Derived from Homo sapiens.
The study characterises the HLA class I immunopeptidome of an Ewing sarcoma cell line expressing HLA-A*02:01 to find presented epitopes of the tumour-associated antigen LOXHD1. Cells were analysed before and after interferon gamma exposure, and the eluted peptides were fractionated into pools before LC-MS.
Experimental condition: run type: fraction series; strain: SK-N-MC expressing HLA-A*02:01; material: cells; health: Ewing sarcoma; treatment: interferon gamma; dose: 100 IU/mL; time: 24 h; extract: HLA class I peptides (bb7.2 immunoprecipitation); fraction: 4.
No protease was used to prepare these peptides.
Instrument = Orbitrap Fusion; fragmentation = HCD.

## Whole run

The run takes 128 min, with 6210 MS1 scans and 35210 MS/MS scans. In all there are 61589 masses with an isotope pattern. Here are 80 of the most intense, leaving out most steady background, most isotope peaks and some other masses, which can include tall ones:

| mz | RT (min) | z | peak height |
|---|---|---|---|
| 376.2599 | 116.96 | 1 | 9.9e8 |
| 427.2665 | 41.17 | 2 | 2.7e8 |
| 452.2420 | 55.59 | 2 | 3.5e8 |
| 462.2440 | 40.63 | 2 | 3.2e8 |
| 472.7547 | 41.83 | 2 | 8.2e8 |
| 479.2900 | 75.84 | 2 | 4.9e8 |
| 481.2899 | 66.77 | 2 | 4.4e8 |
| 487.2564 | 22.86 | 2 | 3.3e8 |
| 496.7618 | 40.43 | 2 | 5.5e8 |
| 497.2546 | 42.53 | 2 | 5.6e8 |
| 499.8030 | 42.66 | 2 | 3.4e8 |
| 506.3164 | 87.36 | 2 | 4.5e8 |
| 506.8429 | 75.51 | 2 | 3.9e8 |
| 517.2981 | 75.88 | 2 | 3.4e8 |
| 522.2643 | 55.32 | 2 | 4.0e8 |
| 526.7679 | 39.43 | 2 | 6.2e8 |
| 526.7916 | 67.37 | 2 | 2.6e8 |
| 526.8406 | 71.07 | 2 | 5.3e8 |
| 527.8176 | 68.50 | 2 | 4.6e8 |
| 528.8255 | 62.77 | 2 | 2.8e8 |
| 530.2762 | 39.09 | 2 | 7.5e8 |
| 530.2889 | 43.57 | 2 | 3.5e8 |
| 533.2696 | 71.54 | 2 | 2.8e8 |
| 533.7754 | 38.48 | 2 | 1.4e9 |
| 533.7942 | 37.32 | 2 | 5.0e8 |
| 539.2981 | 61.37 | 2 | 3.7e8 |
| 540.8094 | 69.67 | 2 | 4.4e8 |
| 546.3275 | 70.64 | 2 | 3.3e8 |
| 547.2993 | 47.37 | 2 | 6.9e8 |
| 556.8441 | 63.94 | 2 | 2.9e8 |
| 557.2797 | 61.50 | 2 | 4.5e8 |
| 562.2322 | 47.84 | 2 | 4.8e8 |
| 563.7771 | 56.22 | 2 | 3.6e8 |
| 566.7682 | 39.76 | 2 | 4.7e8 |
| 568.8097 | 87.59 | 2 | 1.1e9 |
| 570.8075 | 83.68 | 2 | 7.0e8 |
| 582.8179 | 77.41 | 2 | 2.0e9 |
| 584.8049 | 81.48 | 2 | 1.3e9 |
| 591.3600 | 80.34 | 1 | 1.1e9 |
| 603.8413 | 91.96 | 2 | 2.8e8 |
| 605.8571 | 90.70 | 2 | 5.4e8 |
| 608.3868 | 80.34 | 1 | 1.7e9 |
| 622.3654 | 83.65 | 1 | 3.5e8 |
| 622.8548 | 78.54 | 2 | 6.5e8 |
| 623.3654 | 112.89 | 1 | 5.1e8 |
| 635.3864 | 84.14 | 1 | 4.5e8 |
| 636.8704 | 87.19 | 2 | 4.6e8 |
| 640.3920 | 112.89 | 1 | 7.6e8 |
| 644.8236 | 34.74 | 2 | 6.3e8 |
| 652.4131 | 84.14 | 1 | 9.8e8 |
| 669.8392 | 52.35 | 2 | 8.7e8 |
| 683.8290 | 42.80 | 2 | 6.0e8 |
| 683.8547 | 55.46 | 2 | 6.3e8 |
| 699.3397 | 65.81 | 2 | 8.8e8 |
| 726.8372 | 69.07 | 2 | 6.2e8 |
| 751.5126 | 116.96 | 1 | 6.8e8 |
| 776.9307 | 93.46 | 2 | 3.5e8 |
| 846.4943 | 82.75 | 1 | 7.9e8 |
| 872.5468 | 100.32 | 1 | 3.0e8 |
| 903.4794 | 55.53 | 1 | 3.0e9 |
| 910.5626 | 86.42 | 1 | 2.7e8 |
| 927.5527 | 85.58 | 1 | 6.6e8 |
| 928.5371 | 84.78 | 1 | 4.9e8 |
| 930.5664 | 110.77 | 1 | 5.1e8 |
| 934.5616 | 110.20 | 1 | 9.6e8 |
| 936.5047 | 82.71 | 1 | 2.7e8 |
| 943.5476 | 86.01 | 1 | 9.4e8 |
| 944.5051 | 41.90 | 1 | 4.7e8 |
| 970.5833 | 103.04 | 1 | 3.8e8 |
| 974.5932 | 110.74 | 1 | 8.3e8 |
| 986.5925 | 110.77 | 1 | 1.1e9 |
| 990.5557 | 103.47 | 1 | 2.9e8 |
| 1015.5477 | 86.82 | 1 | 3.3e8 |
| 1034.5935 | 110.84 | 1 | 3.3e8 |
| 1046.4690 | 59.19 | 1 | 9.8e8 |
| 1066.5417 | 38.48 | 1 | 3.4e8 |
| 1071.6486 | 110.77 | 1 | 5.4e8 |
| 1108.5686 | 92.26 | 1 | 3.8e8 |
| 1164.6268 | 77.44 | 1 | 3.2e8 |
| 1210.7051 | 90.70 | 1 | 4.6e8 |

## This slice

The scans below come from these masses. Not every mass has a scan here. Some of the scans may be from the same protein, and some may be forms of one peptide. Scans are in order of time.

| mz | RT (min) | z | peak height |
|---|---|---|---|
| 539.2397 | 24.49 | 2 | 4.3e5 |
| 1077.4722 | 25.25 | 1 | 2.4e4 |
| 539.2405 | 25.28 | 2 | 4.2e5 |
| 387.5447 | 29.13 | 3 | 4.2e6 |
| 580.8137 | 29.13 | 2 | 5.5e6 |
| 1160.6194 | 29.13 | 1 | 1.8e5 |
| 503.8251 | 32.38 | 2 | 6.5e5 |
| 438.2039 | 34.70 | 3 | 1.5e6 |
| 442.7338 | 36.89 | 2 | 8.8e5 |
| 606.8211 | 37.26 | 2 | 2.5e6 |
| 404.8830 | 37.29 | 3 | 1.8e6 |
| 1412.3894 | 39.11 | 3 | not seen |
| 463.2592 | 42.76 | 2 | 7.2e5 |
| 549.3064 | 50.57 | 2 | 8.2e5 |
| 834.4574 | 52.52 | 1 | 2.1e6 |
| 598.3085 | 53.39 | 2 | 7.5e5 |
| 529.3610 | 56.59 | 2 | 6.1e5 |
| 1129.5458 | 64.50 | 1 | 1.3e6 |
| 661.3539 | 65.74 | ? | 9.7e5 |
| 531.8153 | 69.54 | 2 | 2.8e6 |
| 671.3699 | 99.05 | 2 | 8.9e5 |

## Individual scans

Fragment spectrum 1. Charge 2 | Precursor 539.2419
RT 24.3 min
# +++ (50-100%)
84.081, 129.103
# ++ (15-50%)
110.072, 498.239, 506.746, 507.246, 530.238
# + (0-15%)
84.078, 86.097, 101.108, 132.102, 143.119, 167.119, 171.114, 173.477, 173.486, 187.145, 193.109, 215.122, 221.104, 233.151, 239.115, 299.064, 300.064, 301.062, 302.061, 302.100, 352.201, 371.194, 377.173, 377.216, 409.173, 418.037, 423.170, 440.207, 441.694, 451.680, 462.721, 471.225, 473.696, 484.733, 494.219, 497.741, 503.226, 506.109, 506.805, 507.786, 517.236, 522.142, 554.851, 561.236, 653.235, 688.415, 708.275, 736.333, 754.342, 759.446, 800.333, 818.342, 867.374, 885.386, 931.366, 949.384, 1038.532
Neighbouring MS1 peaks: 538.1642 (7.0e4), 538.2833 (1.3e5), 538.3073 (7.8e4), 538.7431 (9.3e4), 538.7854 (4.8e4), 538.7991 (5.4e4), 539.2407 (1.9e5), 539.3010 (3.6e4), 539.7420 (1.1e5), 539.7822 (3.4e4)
Fragment assignments:
ion	m/z
imm(K-NH3)	84.081
imm(L/I)	86.097
a(1)+	101.108
imm(H)	110.072
y(1)+	132.102
y(2)+	233.151
int GED	302.100
y(3)-H2O+	352.201
b(7)++	423.170
b(8)++	473.696
prec-CH4SO++	507.246
prec-H2O++	530.238
b(5)+	561.236
b(6)+	708.275
y(7)-CH4SO+	754.342
y(7)-H2O+	800.333
y(7)+	818.342
y(8)-CH4SO+	885.386
y(8)-H2O+	931.366
y(8)+	949.384
Top hit: KMGEDM(ox)HTI
Estimated probability: 99%
Could also be: -
From: Calpain-2 catalytic subunit (CAPN2, P17655)

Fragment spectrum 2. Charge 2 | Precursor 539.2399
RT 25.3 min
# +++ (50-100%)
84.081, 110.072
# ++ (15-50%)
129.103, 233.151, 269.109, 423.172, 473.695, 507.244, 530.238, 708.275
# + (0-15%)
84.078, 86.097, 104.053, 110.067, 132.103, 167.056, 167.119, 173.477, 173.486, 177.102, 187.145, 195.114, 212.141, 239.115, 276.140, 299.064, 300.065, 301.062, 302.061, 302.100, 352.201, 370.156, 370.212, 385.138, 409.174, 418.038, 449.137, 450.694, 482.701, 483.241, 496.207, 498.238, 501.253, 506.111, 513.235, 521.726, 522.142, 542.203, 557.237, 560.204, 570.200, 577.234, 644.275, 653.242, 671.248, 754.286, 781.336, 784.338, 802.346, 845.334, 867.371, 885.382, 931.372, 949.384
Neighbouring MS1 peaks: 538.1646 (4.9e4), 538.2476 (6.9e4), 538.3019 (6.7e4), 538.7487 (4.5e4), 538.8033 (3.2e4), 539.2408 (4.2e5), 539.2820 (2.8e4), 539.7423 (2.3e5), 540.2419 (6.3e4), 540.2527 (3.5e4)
The same precursor as scan 1. A modification may sit on another residue here, which would move the fragments between the two sites. The peaks in common include that scan's b(6)+, b(7)++, b(8)++, y(1)+, y(2)+ and y(8)+.
Fragment assignments:
ion	m/z
imm(K-NH3)	84.081
imm(L/I)	86.097
imm(M)	104.053
imm(H)	110.072
y(1)+	132.103
b(2)-CH4SO+	212.141
y(2)+	233.151
int HT	239.115
int MH	269.109
b(2)+	276.140
int GED	302.100
y(3)-H2O+	352.201
int MHT	370.156
y(3)+	370.212
b(7)++	423.172
int M(ox)GED	449.137
b(8)++	473.695
y(4)-H2O+	483.241
y(4)+	501.253
prec-CH4SO++	507.244
b(5)-CH4SO+	513.235
prec-H2O++	530.238
b(5)-NH3+	560.204
b(5)+	577.234
b(6)-CH4SO+	644.275
b(6)+	708.275
b(7)-CH4SO+	781.336
y(7)-H2O+	784.338
y(7)+	802.346
b(7)+	845.334
y(8)-CH4SO+	885.382
y(8)-H2O+	931.372
y(8)+	949.384
Top hit: KM(ox)GEDMHTI
Estimated probability: 99%
Could also be: -
From: Calpain-2 catalytic subunit (CAPN2, P17655)

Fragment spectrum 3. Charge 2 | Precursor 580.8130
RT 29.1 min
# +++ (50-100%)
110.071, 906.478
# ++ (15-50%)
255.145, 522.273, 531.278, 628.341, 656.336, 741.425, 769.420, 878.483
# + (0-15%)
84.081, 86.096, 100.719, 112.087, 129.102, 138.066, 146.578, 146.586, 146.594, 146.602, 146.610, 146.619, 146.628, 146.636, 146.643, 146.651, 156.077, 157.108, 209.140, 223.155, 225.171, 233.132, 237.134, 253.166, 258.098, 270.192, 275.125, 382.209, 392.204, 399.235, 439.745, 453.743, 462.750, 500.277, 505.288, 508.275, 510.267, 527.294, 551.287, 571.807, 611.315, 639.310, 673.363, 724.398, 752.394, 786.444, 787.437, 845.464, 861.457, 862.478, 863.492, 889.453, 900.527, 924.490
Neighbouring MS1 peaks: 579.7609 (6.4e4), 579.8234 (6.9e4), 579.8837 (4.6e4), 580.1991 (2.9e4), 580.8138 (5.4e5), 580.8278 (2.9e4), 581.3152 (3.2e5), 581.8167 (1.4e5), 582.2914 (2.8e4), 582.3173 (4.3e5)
Fragment assignments:
ion	m/z
imm(L/I)	86.096
imm(H)	110.071
imm(R-NH3)	112.087
y(2)-H2O+	237.134
b(2)-NH3+	253.166
y(2)+	255.145
b(2)+	270.192
int HH	275.125
b(3)-NH3+	382.209
y(3)+	392.204
b(3)+	399.235
b(7)++	453.743
y(4)+	505.288
b(4)-NH3+	510.267
b(8)++	522.273
b(4)+	527.294
prec-H2O++	571.807
a(5)+	628.341
b(5)-NH3+	639.310
b(5)+	656.336
a(6)+	741.425
b(6)-NH3+	752.394
b(6)+	769.420
a(7)+	878.483
b(7)-NH3+	889.453
b(7)+	906.478
Top hit: RLEQELHHV
Estimated probability: 99%
Could also be: -
From: Mirror-image polydactyly gene 1 protein (MIPOL1, Q8TD10)

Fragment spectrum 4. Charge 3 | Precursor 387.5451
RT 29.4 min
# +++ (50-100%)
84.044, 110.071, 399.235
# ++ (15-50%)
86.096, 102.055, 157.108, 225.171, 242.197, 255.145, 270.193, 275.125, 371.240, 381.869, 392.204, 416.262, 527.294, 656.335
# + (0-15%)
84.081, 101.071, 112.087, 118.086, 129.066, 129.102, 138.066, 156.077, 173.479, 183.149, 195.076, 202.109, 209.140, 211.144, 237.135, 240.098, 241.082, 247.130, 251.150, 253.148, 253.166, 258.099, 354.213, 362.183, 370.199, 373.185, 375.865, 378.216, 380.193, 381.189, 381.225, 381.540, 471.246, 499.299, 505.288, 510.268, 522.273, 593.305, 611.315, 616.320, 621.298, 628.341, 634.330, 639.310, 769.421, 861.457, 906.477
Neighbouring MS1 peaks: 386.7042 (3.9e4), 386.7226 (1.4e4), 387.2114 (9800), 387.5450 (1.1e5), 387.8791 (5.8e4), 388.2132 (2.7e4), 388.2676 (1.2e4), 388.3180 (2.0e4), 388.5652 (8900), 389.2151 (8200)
Same neutral mass as scan 3, at another charge and at about the same time. The peaks in common include scan 3's b(4)+, b(5)+, b(6)+, b(7)+, b(8)++, y(2)+, y(3)+ and y(4)+.
Fragment assignments:
ion	m/z
imm(E-H2O)	84.044
imm(L/I)	86.096
imm(Q)	101.071
imm(E)	102.055
imm(H)	110.071
imm(R-NH3)	112.087
y(1)+	118.086
y(2)-H2O+	237.135
a(2)+	242.197
int HH-CO	247.130
int LH	251.150
y(4)++	253.148
b(2)-NH3+	253.166
y(2)+	255.145
b(2)+	270.193
int HH	275.125
int ELH-H2O	362.183
a(3)+	371.240
y(6)-NH3++	373.185
int ELH	380.193
b(3)-H2O+	381.225
prec-H2O+++	381.540
prec-NH3+++	381.869
y(3)+	392.204
b(3)+	399.235
a(4)+	499.299
y(4)+	505.288
b(4)-NH3+	510.268
b(8)++	522.273
b(4)+	527.294
y(5)-H2O+	616.320
a(5)+	628.341
y(5)+	634.330
b(5)-NH3+	639.310
b(5)+	656.335
b(6)+	769.421
b(7)+	906.477
Top hit: RLEQELHHV
Estimated probability: 99%
Could also be: -
From: Mirror-image polydactyly gene 1 protein (MIPOL1, Q8TD10)

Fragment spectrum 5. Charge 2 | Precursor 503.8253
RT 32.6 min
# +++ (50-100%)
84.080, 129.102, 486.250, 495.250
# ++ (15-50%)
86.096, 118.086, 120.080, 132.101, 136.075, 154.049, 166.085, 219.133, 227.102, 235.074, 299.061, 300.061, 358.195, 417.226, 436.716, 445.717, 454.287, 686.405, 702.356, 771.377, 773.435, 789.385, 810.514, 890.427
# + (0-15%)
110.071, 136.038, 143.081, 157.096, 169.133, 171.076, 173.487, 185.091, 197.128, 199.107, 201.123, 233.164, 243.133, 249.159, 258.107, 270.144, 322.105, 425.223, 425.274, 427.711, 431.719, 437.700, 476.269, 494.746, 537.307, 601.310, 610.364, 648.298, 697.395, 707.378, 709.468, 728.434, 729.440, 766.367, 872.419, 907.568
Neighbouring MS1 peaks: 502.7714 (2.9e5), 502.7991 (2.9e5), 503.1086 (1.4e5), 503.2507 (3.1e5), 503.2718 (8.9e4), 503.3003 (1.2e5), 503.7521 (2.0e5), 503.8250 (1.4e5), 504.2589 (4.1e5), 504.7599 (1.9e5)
Fragment assignments:
ion	m/z
imm(K-NH3)	84.080
imm(L/I)	86.096
y(1)+	132.101
a(2)+	169.133
b(2)+	197.128
y(4)+	425.274
y(8)++	454.287
y(6)+	709.468
y(7)+	810.514
y(8)+	907.568
Top hit: VPTKRPPVL
Estimated probability: 90%
Could also be: -
From: Large ribosomal subunit protein eL8 (RPL7A, P62424)
Likely interfering peptide: SM(ox)SPIKETV (2+, m/z 504.26): y(1)+ 118.086, y(2)+ 219.133, b(2)+ 235.074, b(3)+ 322.105, y(4)+ 476.269, y(6)+ 686.405, y(7)+ 773.435, b(8)+ 890.427

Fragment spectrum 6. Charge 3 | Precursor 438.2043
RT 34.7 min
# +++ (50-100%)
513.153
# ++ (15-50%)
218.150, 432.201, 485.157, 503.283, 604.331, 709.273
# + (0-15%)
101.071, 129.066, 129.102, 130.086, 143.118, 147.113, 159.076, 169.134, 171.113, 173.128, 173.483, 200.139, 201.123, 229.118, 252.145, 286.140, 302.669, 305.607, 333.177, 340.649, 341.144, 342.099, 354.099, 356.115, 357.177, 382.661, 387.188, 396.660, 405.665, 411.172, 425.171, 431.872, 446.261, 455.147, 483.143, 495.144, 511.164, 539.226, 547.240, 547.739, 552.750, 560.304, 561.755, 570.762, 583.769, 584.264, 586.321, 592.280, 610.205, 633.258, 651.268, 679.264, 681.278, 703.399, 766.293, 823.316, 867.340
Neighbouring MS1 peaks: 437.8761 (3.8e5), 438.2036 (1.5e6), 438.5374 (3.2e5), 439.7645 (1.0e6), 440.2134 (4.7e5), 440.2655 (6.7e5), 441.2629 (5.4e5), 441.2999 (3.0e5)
Fragment assignments: no assignments
Top hit: no reliable match

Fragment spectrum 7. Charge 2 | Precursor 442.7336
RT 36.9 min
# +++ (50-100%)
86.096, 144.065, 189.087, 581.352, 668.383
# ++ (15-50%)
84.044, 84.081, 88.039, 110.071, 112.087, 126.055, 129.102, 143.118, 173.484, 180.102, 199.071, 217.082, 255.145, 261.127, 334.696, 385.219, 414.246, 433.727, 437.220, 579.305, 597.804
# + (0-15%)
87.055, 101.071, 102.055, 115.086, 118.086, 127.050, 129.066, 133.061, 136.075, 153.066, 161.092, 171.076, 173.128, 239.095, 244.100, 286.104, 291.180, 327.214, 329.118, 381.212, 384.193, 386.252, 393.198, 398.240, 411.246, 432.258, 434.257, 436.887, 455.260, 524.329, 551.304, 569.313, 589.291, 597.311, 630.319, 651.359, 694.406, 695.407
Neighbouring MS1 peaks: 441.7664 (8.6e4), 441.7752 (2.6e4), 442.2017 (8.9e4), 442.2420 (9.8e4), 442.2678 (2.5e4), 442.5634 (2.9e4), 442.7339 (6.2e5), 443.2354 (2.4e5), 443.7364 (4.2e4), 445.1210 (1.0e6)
Fragment assignments:
ion	m/z
imm(L/I)	86.096
a(1)+	88.039
imm(H)	110.071
imm(R-NH3)	112.087
y(1)+	118.086
a(2)+	189.087
b(2)-H2O+	199.071
b(2)+	217.082
y(2)+	255.145
b(3)-H2O+	286.104
y(5)++	291.180
int GLR	327.214
y(6)++	334.696
b(7)++	384.193
y(7)++	385.219
y(3)+	411.246
int SGLR	414.246
prec-H2O++	433.727
y(4)+	524.329
y(5)+	581.352
b(6)+	630.319
y(6)-NH3+	651.359
y(6)+	668.383
Top hit: DTSGLRHV
Estimated probability: 99%
Could also be: -
From: Major centromere autoantigen B (CENPB, P07199)

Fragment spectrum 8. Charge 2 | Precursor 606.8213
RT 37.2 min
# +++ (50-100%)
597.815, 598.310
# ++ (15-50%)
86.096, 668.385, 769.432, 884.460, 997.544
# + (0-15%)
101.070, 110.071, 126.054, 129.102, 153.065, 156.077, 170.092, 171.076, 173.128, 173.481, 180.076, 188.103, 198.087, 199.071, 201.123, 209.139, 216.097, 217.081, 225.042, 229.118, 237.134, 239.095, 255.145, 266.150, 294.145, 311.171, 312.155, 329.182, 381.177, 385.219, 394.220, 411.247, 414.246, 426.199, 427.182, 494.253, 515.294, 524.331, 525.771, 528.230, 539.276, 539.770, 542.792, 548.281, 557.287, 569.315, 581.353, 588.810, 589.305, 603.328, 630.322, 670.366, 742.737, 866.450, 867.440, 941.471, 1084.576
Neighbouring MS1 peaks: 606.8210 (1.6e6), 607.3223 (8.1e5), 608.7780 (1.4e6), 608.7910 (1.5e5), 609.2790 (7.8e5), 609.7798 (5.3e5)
Compared with scan 7, this peptide measures about 328.18 Da heavier. Shared peaks include that scan's y(2)+, y(3)+, y(4)+, y(5)+, y(6)+ and y(7)++. Moved by the same mass, divided by the ion's charge: scan 7's b(7)++ to 548.281 (b(10)++ here).
Fragment assignments:
ion	m/z
imm(L/I)	86.096
a(1)+	101.070
imm(H)	110.071
int SL-CO	173.128
a(2)+	188.103
b(2)-H2O+	198.087
b(2)-NH3+	199.071
int SL	201.123
b(2)+	216.097
int DT	217.081
int LD	229.118
y(2)-H2O+	237.134
y(2)+	255.145
b(3)-H2O+	311.171
b(3)-NH3+	312.155
b(3)+	329.182
y(7)++	385.219
y(3)-NH3+	394.220
y(3)+	411.247
int SGLR	414.246
b(4)-H2O+	426.199
b(4)-NH3+	427.182
y(4)+	524.331
b(5)-NH3+	528.230
b(10)-H2O++	539.276
b(10)-NH3++	539.770
y(10)++	542.792
b(10)++	548.281
y(5)+	581.353
prec-H2O++	597.815
prec-NH3++	598.310
y(6)+	668.385
y(7)+	769.432
y(8)-H2O+	866.450
y(8)-NH3+	867.440
y(8)+	884.460
b(9)-NH3+	941.471
y(9)+	997.544
y(10)+	1084.576
Top hit: QSLDTSGLRHV
Estimated probability: 99%
Could also be: -
From: Major centromere autoantigen B (CENPB, P07199)

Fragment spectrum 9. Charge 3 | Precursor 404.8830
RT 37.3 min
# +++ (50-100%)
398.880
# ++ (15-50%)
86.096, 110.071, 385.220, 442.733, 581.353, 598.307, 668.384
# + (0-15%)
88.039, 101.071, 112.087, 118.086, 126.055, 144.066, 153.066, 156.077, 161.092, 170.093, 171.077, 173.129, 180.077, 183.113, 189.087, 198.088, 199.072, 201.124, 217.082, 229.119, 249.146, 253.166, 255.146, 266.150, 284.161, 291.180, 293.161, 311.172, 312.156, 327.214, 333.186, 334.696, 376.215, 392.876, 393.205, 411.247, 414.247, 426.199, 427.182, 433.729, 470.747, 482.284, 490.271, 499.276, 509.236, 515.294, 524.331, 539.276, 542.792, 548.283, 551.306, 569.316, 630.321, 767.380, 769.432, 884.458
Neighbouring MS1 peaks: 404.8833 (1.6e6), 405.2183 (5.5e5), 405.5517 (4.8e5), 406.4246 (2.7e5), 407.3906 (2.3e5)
The same neutral mass as scan 8, at another charge and at about the same time. Shared peaks include that scan's y(3)+, y(4)+, y(5)+, y(6)+, y(7)+, y(7)++, y(8)+ and y(10)++.
Fragment assignments:
ion	m/z
imm(L/I)	86.096
imm(D)	88.039
a(1)+	101.071
imm(H)	110.071
imm(R-NH3)	112.087
y(1)+	118.086
int TS-CO	161.092
int TS-H2O	171.077
int SL-CO	173.129
int SL-H2O	183.113
int TS	189.087
b(2)-H2O+	198.088
b(2)-NH3+	199.072
int SL	201.124
int DT	217.082
int LD	229.119
y(2)+	255.146
y(5)++	291.180
b(3)-H2O+	311.172
b(3)-NH3+	312.156
int GLR	327.214
y(9)+++	333.186
y(6)++	334.696
y(7)-H2O++	376.215
y(7)++	385.220
prec-H2O+++	398.880
y(3)+	411.247
int SGLR	414.247
b(4)-H2O+	426.199
b(4)-NH3+	427.182
y(8)-H2O++	433.729
y(8)++	442.733
b(9)-H2O++	470.747
y(9)-H2O++	490.271
y(9)++	499.276
y(4)+	524.331
b(10)-H2O++	539.276
y(10)++	542.792
b(10)++	548.283
y(5)+	581.353
y(6)+	668.384
y(7)+	769.432
y(8)+	884.458
Top hit: QSLDTSGLRHV
Estimated probability: 99%
Could also be: -
From: Major centromere autoantigen B (CENPB, P07199)

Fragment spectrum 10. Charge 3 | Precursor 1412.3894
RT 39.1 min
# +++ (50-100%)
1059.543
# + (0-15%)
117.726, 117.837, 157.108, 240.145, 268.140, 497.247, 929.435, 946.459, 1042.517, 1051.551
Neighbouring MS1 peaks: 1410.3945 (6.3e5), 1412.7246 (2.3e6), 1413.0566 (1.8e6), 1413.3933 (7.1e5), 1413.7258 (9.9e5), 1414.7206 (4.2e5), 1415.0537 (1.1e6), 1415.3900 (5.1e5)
Fragment assignments: no assignments
Top hit: unassigned

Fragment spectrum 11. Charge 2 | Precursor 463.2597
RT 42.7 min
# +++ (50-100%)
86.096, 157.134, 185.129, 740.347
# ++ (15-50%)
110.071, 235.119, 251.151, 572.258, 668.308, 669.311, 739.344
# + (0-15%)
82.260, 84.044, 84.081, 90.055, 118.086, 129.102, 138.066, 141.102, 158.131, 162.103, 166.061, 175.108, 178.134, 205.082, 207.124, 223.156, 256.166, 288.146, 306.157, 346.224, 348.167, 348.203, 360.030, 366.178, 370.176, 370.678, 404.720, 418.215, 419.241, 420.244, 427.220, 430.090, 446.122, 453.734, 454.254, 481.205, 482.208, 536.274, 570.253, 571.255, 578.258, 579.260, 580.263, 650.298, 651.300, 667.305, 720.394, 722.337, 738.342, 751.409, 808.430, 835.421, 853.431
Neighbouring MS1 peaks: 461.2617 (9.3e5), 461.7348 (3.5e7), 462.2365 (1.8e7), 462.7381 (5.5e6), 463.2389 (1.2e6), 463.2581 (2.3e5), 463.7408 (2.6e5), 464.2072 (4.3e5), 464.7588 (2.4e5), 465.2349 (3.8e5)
Fragment assignments:
ion	m/z
imm(Q-NH3)	84.044
imm(L/I)	86.096
imm(H)	110.071
y(1)+	118.086
y(2)+	175.108
a(2)+	223.156
b(2)+	251.151
b(3)-H2O+	346.224
b(8)++	404.720
prec-H2O++	454.254
b(7)+	751.409
b(8)+	808.430
Top hit: HLLTTGQGV
Estimated probability: 85%
Could also be: -
From: NADH dehydrogenase [ubiquinone] 1 alpha subcomplex subunit 10, mitochondrial (NDUFA10, O95299)
Likely interfering peptide: ALAPHLDDA (2+, m/z 461.74): y(1)+ 90.055, b(2)+ 185.129, y(2)+ 205.082, b(3)+ 256.166, y(5)+ 570.253, y(6)+ 667.305, y(7)+ 738.342

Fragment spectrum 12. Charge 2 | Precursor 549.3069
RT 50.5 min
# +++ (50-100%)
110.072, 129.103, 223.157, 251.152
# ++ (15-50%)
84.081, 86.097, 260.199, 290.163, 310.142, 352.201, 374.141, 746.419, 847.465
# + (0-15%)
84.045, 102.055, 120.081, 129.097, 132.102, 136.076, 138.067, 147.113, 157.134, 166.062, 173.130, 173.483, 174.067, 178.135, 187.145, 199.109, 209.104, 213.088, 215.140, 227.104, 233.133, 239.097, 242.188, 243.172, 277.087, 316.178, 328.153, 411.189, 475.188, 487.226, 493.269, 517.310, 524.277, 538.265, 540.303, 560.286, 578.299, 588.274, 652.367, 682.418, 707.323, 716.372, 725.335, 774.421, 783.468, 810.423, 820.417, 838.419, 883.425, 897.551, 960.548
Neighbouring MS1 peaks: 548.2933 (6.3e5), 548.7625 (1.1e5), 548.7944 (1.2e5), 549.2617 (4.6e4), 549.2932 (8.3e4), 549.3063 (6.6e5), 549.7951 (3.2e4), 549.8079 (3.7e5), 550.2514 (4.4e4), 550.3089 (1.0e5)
Fragment assignments:
ion	m/z
imm(E-H2O)	84.045
imm(K-NH3)	84.081
imm(L/I)	86.097
imm(E)	102.055
imm(H)	110.072
y(1)+	132.102
int LT-CO	187.145
int TP	199.109
int LT	215.140
a(2)+	223.157
int PE	227.104
y(2)-H2O+	242.188
y(2)-NH3+	243.172
b(2)+	251.152
y(2)+	260.199
int EM(ox)	277.087
int TPE-H2O	310.142
y(5)-H2O++	316.178
int TPE	328.153
b(3)+	352.201
int PEM(ox)	374.141
int TPEM(ox)	475.188
int PEM(ox)I	487.226
prec-CH4SO++	517.310
prec-H2O++	540.303
b(5)-H2O+	560.286
b(5)+	578.299
y(6)-CH4SO+	682.418
b(6)-H2O+	707.323
b(6)+	725.335
y(6)+	746.419
b(7)-CH4SO+	774.421
y(7)-CH4SO+	783.468
a(7)+	810.423
b(7)+	838.419
y(7)+	847.465
y(8)+	960.548
Top hit: HLTPEM(ox)IKL
Estimated probability: 99%
Could also be: -
From: Cullin-4A (CUL4A, Q13619)

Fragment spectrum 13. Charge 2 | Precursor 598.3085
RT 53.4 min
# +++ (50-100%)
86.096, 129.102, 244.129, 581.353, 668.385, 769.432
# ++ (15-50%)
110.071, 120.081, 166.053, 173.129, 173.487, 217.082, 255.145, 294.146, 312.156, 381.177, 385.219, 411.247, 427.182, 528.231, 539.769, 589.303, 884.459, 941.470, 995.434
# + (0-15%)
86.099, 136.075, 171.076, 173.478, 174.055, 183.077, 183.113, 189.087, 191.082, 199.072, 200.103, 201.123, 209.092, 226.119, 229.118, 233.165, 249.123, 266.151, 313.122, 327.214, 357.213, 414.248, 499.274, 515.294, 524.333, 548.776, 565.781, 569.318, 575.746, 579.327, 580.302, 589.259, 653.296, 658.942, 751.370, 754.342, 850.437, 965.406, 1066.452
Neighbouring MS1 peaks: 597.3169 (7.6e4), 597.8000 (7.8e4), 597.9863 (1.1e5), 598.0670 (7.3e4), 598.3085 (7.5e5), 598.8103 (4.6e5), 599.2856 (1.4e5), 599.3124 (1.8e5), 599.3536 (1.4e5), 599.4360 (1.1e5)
Compared with scan 9, this peptide measures about 17.02 Da lighter. Shared peaks include that scan's y(3)+, y(4)+, y(5)+, y(6)+, y(7)+, y(7)++, y(8)+ and y(9)++. Moved by the same mass, divided by the ion's charge: that scan's b(10)++ to 539.769.
Fragment assignments:
ion	m/z
imm(L/I)	86.096
imm(H)	110.071
a(2)+	171.076
int SL-CO	173.129
int SL-H2O	183.113
int TS	189.087
b(2)+	199.072
int SL	201.123
int DT	217.082
int LD	229.118
y(2)+	255.145
b(3)-H2O+	294.146
b(3)+	312.156
int GLR	327.214
y(7)++	385.219
y(3)+	411.247
int SGLR	414.248
b(4)+	427.182
y(9)++	499.274
y(4)+	524.333
b(5)+	528.231
b(10)++	539.769
y(5)+	581.353
prec-H2O++	589.303
y(6)+	668.385
y(7)+	769.432
y(8)+	884.459
b(9)+	941.470
Top hit: (pyro)-QSLDTSGLRHV
Estimated probability: 99%
Could also be: -
From: Major centromere autoantigen B (CENPB, P07199)

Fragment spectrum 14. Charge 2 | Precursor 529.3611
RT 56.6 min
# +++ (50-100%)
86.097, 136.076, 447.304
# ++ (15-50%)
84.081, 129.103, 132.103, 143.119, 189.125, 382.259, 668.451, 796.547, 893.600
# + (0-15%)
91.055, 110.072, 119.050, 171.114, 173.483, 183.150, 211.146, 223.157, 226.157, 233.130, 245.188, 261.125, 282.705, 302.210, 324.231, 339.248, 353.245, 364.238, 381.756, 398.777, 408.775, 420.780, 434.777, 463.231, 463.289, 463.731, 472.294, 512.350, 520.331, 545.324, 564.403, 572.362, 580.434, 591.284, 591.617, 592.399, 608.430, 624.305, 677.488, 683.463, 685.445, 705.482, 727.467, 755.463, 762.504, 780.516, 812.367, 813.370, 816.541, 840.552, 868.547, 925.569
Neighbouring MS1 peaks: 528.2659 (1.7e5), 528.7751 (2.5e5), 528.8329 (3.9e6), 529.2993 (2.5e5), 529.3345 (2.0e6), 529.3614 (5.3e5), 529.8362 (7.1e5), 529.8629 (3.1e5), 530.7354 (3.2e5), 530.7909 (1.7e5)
Fragment assignments:
ion	m/z
imm(K-NH3)	84.081
imm(L/I)	86.097
y(1)+	132.103
y(2)+	245.188
y(7)++	408.775
b(6)+	685.445
y(7)+	816.541
Top hit: KLPKAFKII
Estimated probability: 90%
Could also be: -
From: Bystin (BYSL, Q13895)

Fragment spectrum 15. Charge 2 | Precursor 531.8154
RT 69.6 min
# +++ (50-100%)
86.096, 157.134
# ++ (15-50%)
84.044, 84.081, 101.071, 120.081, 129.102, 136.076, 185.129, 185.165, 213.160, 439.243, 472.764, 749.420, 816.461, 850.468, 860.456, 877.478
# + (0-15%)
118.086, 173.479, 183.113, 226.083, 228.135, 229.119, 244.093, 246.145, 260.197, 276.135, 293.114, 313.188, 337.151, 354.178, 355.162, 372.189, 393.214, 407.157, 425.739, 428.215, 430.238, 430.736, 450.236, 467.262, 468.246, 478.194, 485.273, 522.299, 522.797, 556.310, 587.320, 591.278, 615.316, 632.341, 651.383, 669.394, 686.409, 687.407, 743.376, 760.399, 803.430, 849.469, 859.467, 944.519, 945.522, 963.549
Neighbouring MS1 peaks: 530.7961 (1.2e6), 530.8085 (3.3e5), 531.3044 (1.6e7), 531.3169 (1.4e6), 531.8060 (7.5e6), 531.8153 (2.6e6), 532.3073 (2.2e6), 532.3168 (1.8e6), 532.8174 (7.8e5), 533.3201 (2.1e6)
Fragment assignments:
ion	m/z
imm(E-H2O)	84.044
imm(K-NH3)	84.081
imm(L/I)	86.096
imm(Y)	136.076
a(2)+	185.165
b(2)+	213.160
y(2)+	260.197
int YEN	407.157
y(7)++	425.739
int YENA	478.194
y(6)-H2O+	669.394
y(6)+	687.407
b(7)+	803.430
y(7)+	850.468
y(8)+	963.549
Top hit: VLYENALKL
Estimated probability: 70%
Could also be: VITKTMELK (10%)
From: FH1/FH2 domain-containing protein 1 (FHOD1, Q9Y613), if the peptide is right
Likely interfering peptide: AIQDKLFQV (2+, m/z 531.30): y(1)+ 118.086, b(2)+ 185.129, y(2)+ 246.145, b(3)+ 313.188, y(3)+ 393.214, b(4)+ 428.215, b(5)+ 556.310, y(6)+ 749.420, b(7)+ 816.461, y(7)+ 877.478, b(8)+ 944.519

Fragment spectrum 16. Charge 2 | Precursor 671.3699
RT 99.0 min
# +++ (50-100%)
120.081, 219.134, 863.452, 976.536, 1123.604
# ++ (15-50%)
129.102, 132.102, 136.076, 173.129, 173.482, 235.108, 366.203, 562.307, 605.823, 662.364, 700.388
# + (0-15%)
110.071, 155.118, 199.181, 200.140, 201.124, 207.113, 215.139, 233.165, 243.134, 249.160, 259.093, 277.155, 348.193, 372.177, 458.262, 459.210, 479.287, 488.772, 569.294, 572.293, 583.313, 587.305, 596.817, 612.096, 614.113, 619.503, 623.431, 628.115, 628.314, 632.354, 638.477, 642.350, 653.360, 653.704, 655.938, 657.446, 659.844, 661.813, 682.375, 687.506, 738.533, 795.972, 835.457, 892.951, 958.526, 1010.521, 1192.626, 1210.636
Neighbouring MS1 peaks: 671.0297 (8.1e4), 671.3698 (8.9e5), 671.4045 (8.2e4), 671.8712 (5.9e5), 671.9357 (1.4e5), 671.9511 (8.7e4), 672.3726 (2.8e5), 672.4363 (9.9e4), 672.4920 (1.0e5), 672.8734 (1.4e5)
Fragment assignments:
ion	m/z
imm(F)	120.081
y(1)+	132.102
imm(Y)	136.076
y(2)-H2O+	201.124
int FS-CO	207.113
int LE-CO	215.139
y(2)+	219.134
int FS	235.108
int LE	243.134
int IY-CO	249.160
int EE	259.093
int IY	277.155
y(3)-H2O+	348.193
y(3)+	366.203
int LEE	372.177
b(4)+	458.262
int SLEE	459.210
y(4)+	479.287
b(8)++	488.772
b(9)++	562.307
b(5)-H2O+	569.294
b(5)+	587.305
b(10)-H2O++	596.817
b(10)++	605.823
y(5)+	642.350
prec-H2O++	662.364
b(6)-H2O+	682.375
b(6)+	700.388
a(7)+	835.457
b(7)+	863.452
b(8)-H2O+	958.526
b(8)+	976.536
b(9)+	1123.604
b(10)-H2O+	1192.626
b(10)+	1210.636
Top hit: KSLEEIYLFSL
Estimated probability: 99%
Could also be: -
From: Small ribosomal subunit protein uS5 (RPS2, P15880)

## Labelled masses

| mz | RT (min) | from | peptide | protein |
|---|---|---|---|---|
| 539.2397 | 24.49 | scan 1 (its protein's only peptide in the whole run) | KMGEDM(ox)HTI | CAPN2 (rests on one peptide) |
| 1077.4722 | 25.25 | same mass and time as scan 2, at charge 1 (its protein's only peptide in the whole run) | KM(ox)GEDMHTI | CAPN2 (rests on one peptide) |
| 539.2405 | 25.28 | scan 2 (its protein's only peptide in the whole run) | KM(ox)GEDMHTI | CAPN2 (rests on one peptide) |
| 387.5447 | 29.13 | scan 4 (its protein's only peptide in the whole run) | RLEQELHHV | MIPOL1 (rests on one peptide) |
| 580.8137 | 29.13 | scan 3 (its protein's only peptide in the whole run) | RLEQELHHV | MIPOL1 (rests on one peptide) |
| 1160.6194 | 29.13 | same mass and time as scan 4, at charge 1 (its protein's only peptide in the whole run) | RLEQELHHV | MIPOL1 (rests on one peptide) |
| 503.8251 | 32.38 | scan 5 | VPTKRPPVL | RPL7A |
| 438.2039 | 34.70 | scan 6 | unknown | - |
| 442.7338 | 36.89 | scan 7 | DTSGLRHV | CENPB |
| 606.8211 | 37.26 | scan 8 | QSLDTSGLRHV | CENPB |
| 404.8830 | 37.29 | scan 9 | QSLDTSGLRHV | CENPB |
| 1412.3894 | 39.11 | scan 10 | unknown | - |
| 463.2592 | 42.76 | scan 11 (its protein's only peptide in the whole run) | HLLTTGQGV | NDUFA10 (rests on one peptide) |
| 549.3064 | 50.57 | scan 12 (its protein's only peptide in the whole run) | HLTPEM(ox)IKL | CUL4A (rests on one peptide) |
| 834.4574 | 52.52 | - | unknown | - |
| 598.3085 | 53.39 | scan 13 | (pyro)-QSLDTSGLRHV | CENPB |
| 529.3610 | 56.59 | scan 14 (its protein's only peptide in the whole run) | KLPKAFKII | BYSL (rests on one peptide) |
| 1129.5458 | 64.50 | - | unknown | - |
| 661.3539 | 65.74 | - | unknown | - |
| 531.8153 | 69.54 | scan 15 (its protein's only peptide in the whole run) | VLYENALKL (uncertain) | FHOD1, if the peptide is right (rests on one peptide) |
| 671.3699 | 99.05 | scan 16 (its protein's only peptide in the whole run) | KSLEEIYLFSL | RPS2 (rests on one peptide) |

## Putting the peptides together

- Scans 7, 8, 9 and 13: 2 peptides of Major centromere autoantigen B (CENPB, P07199). These scans cover residues 302-312 of its 599 residues.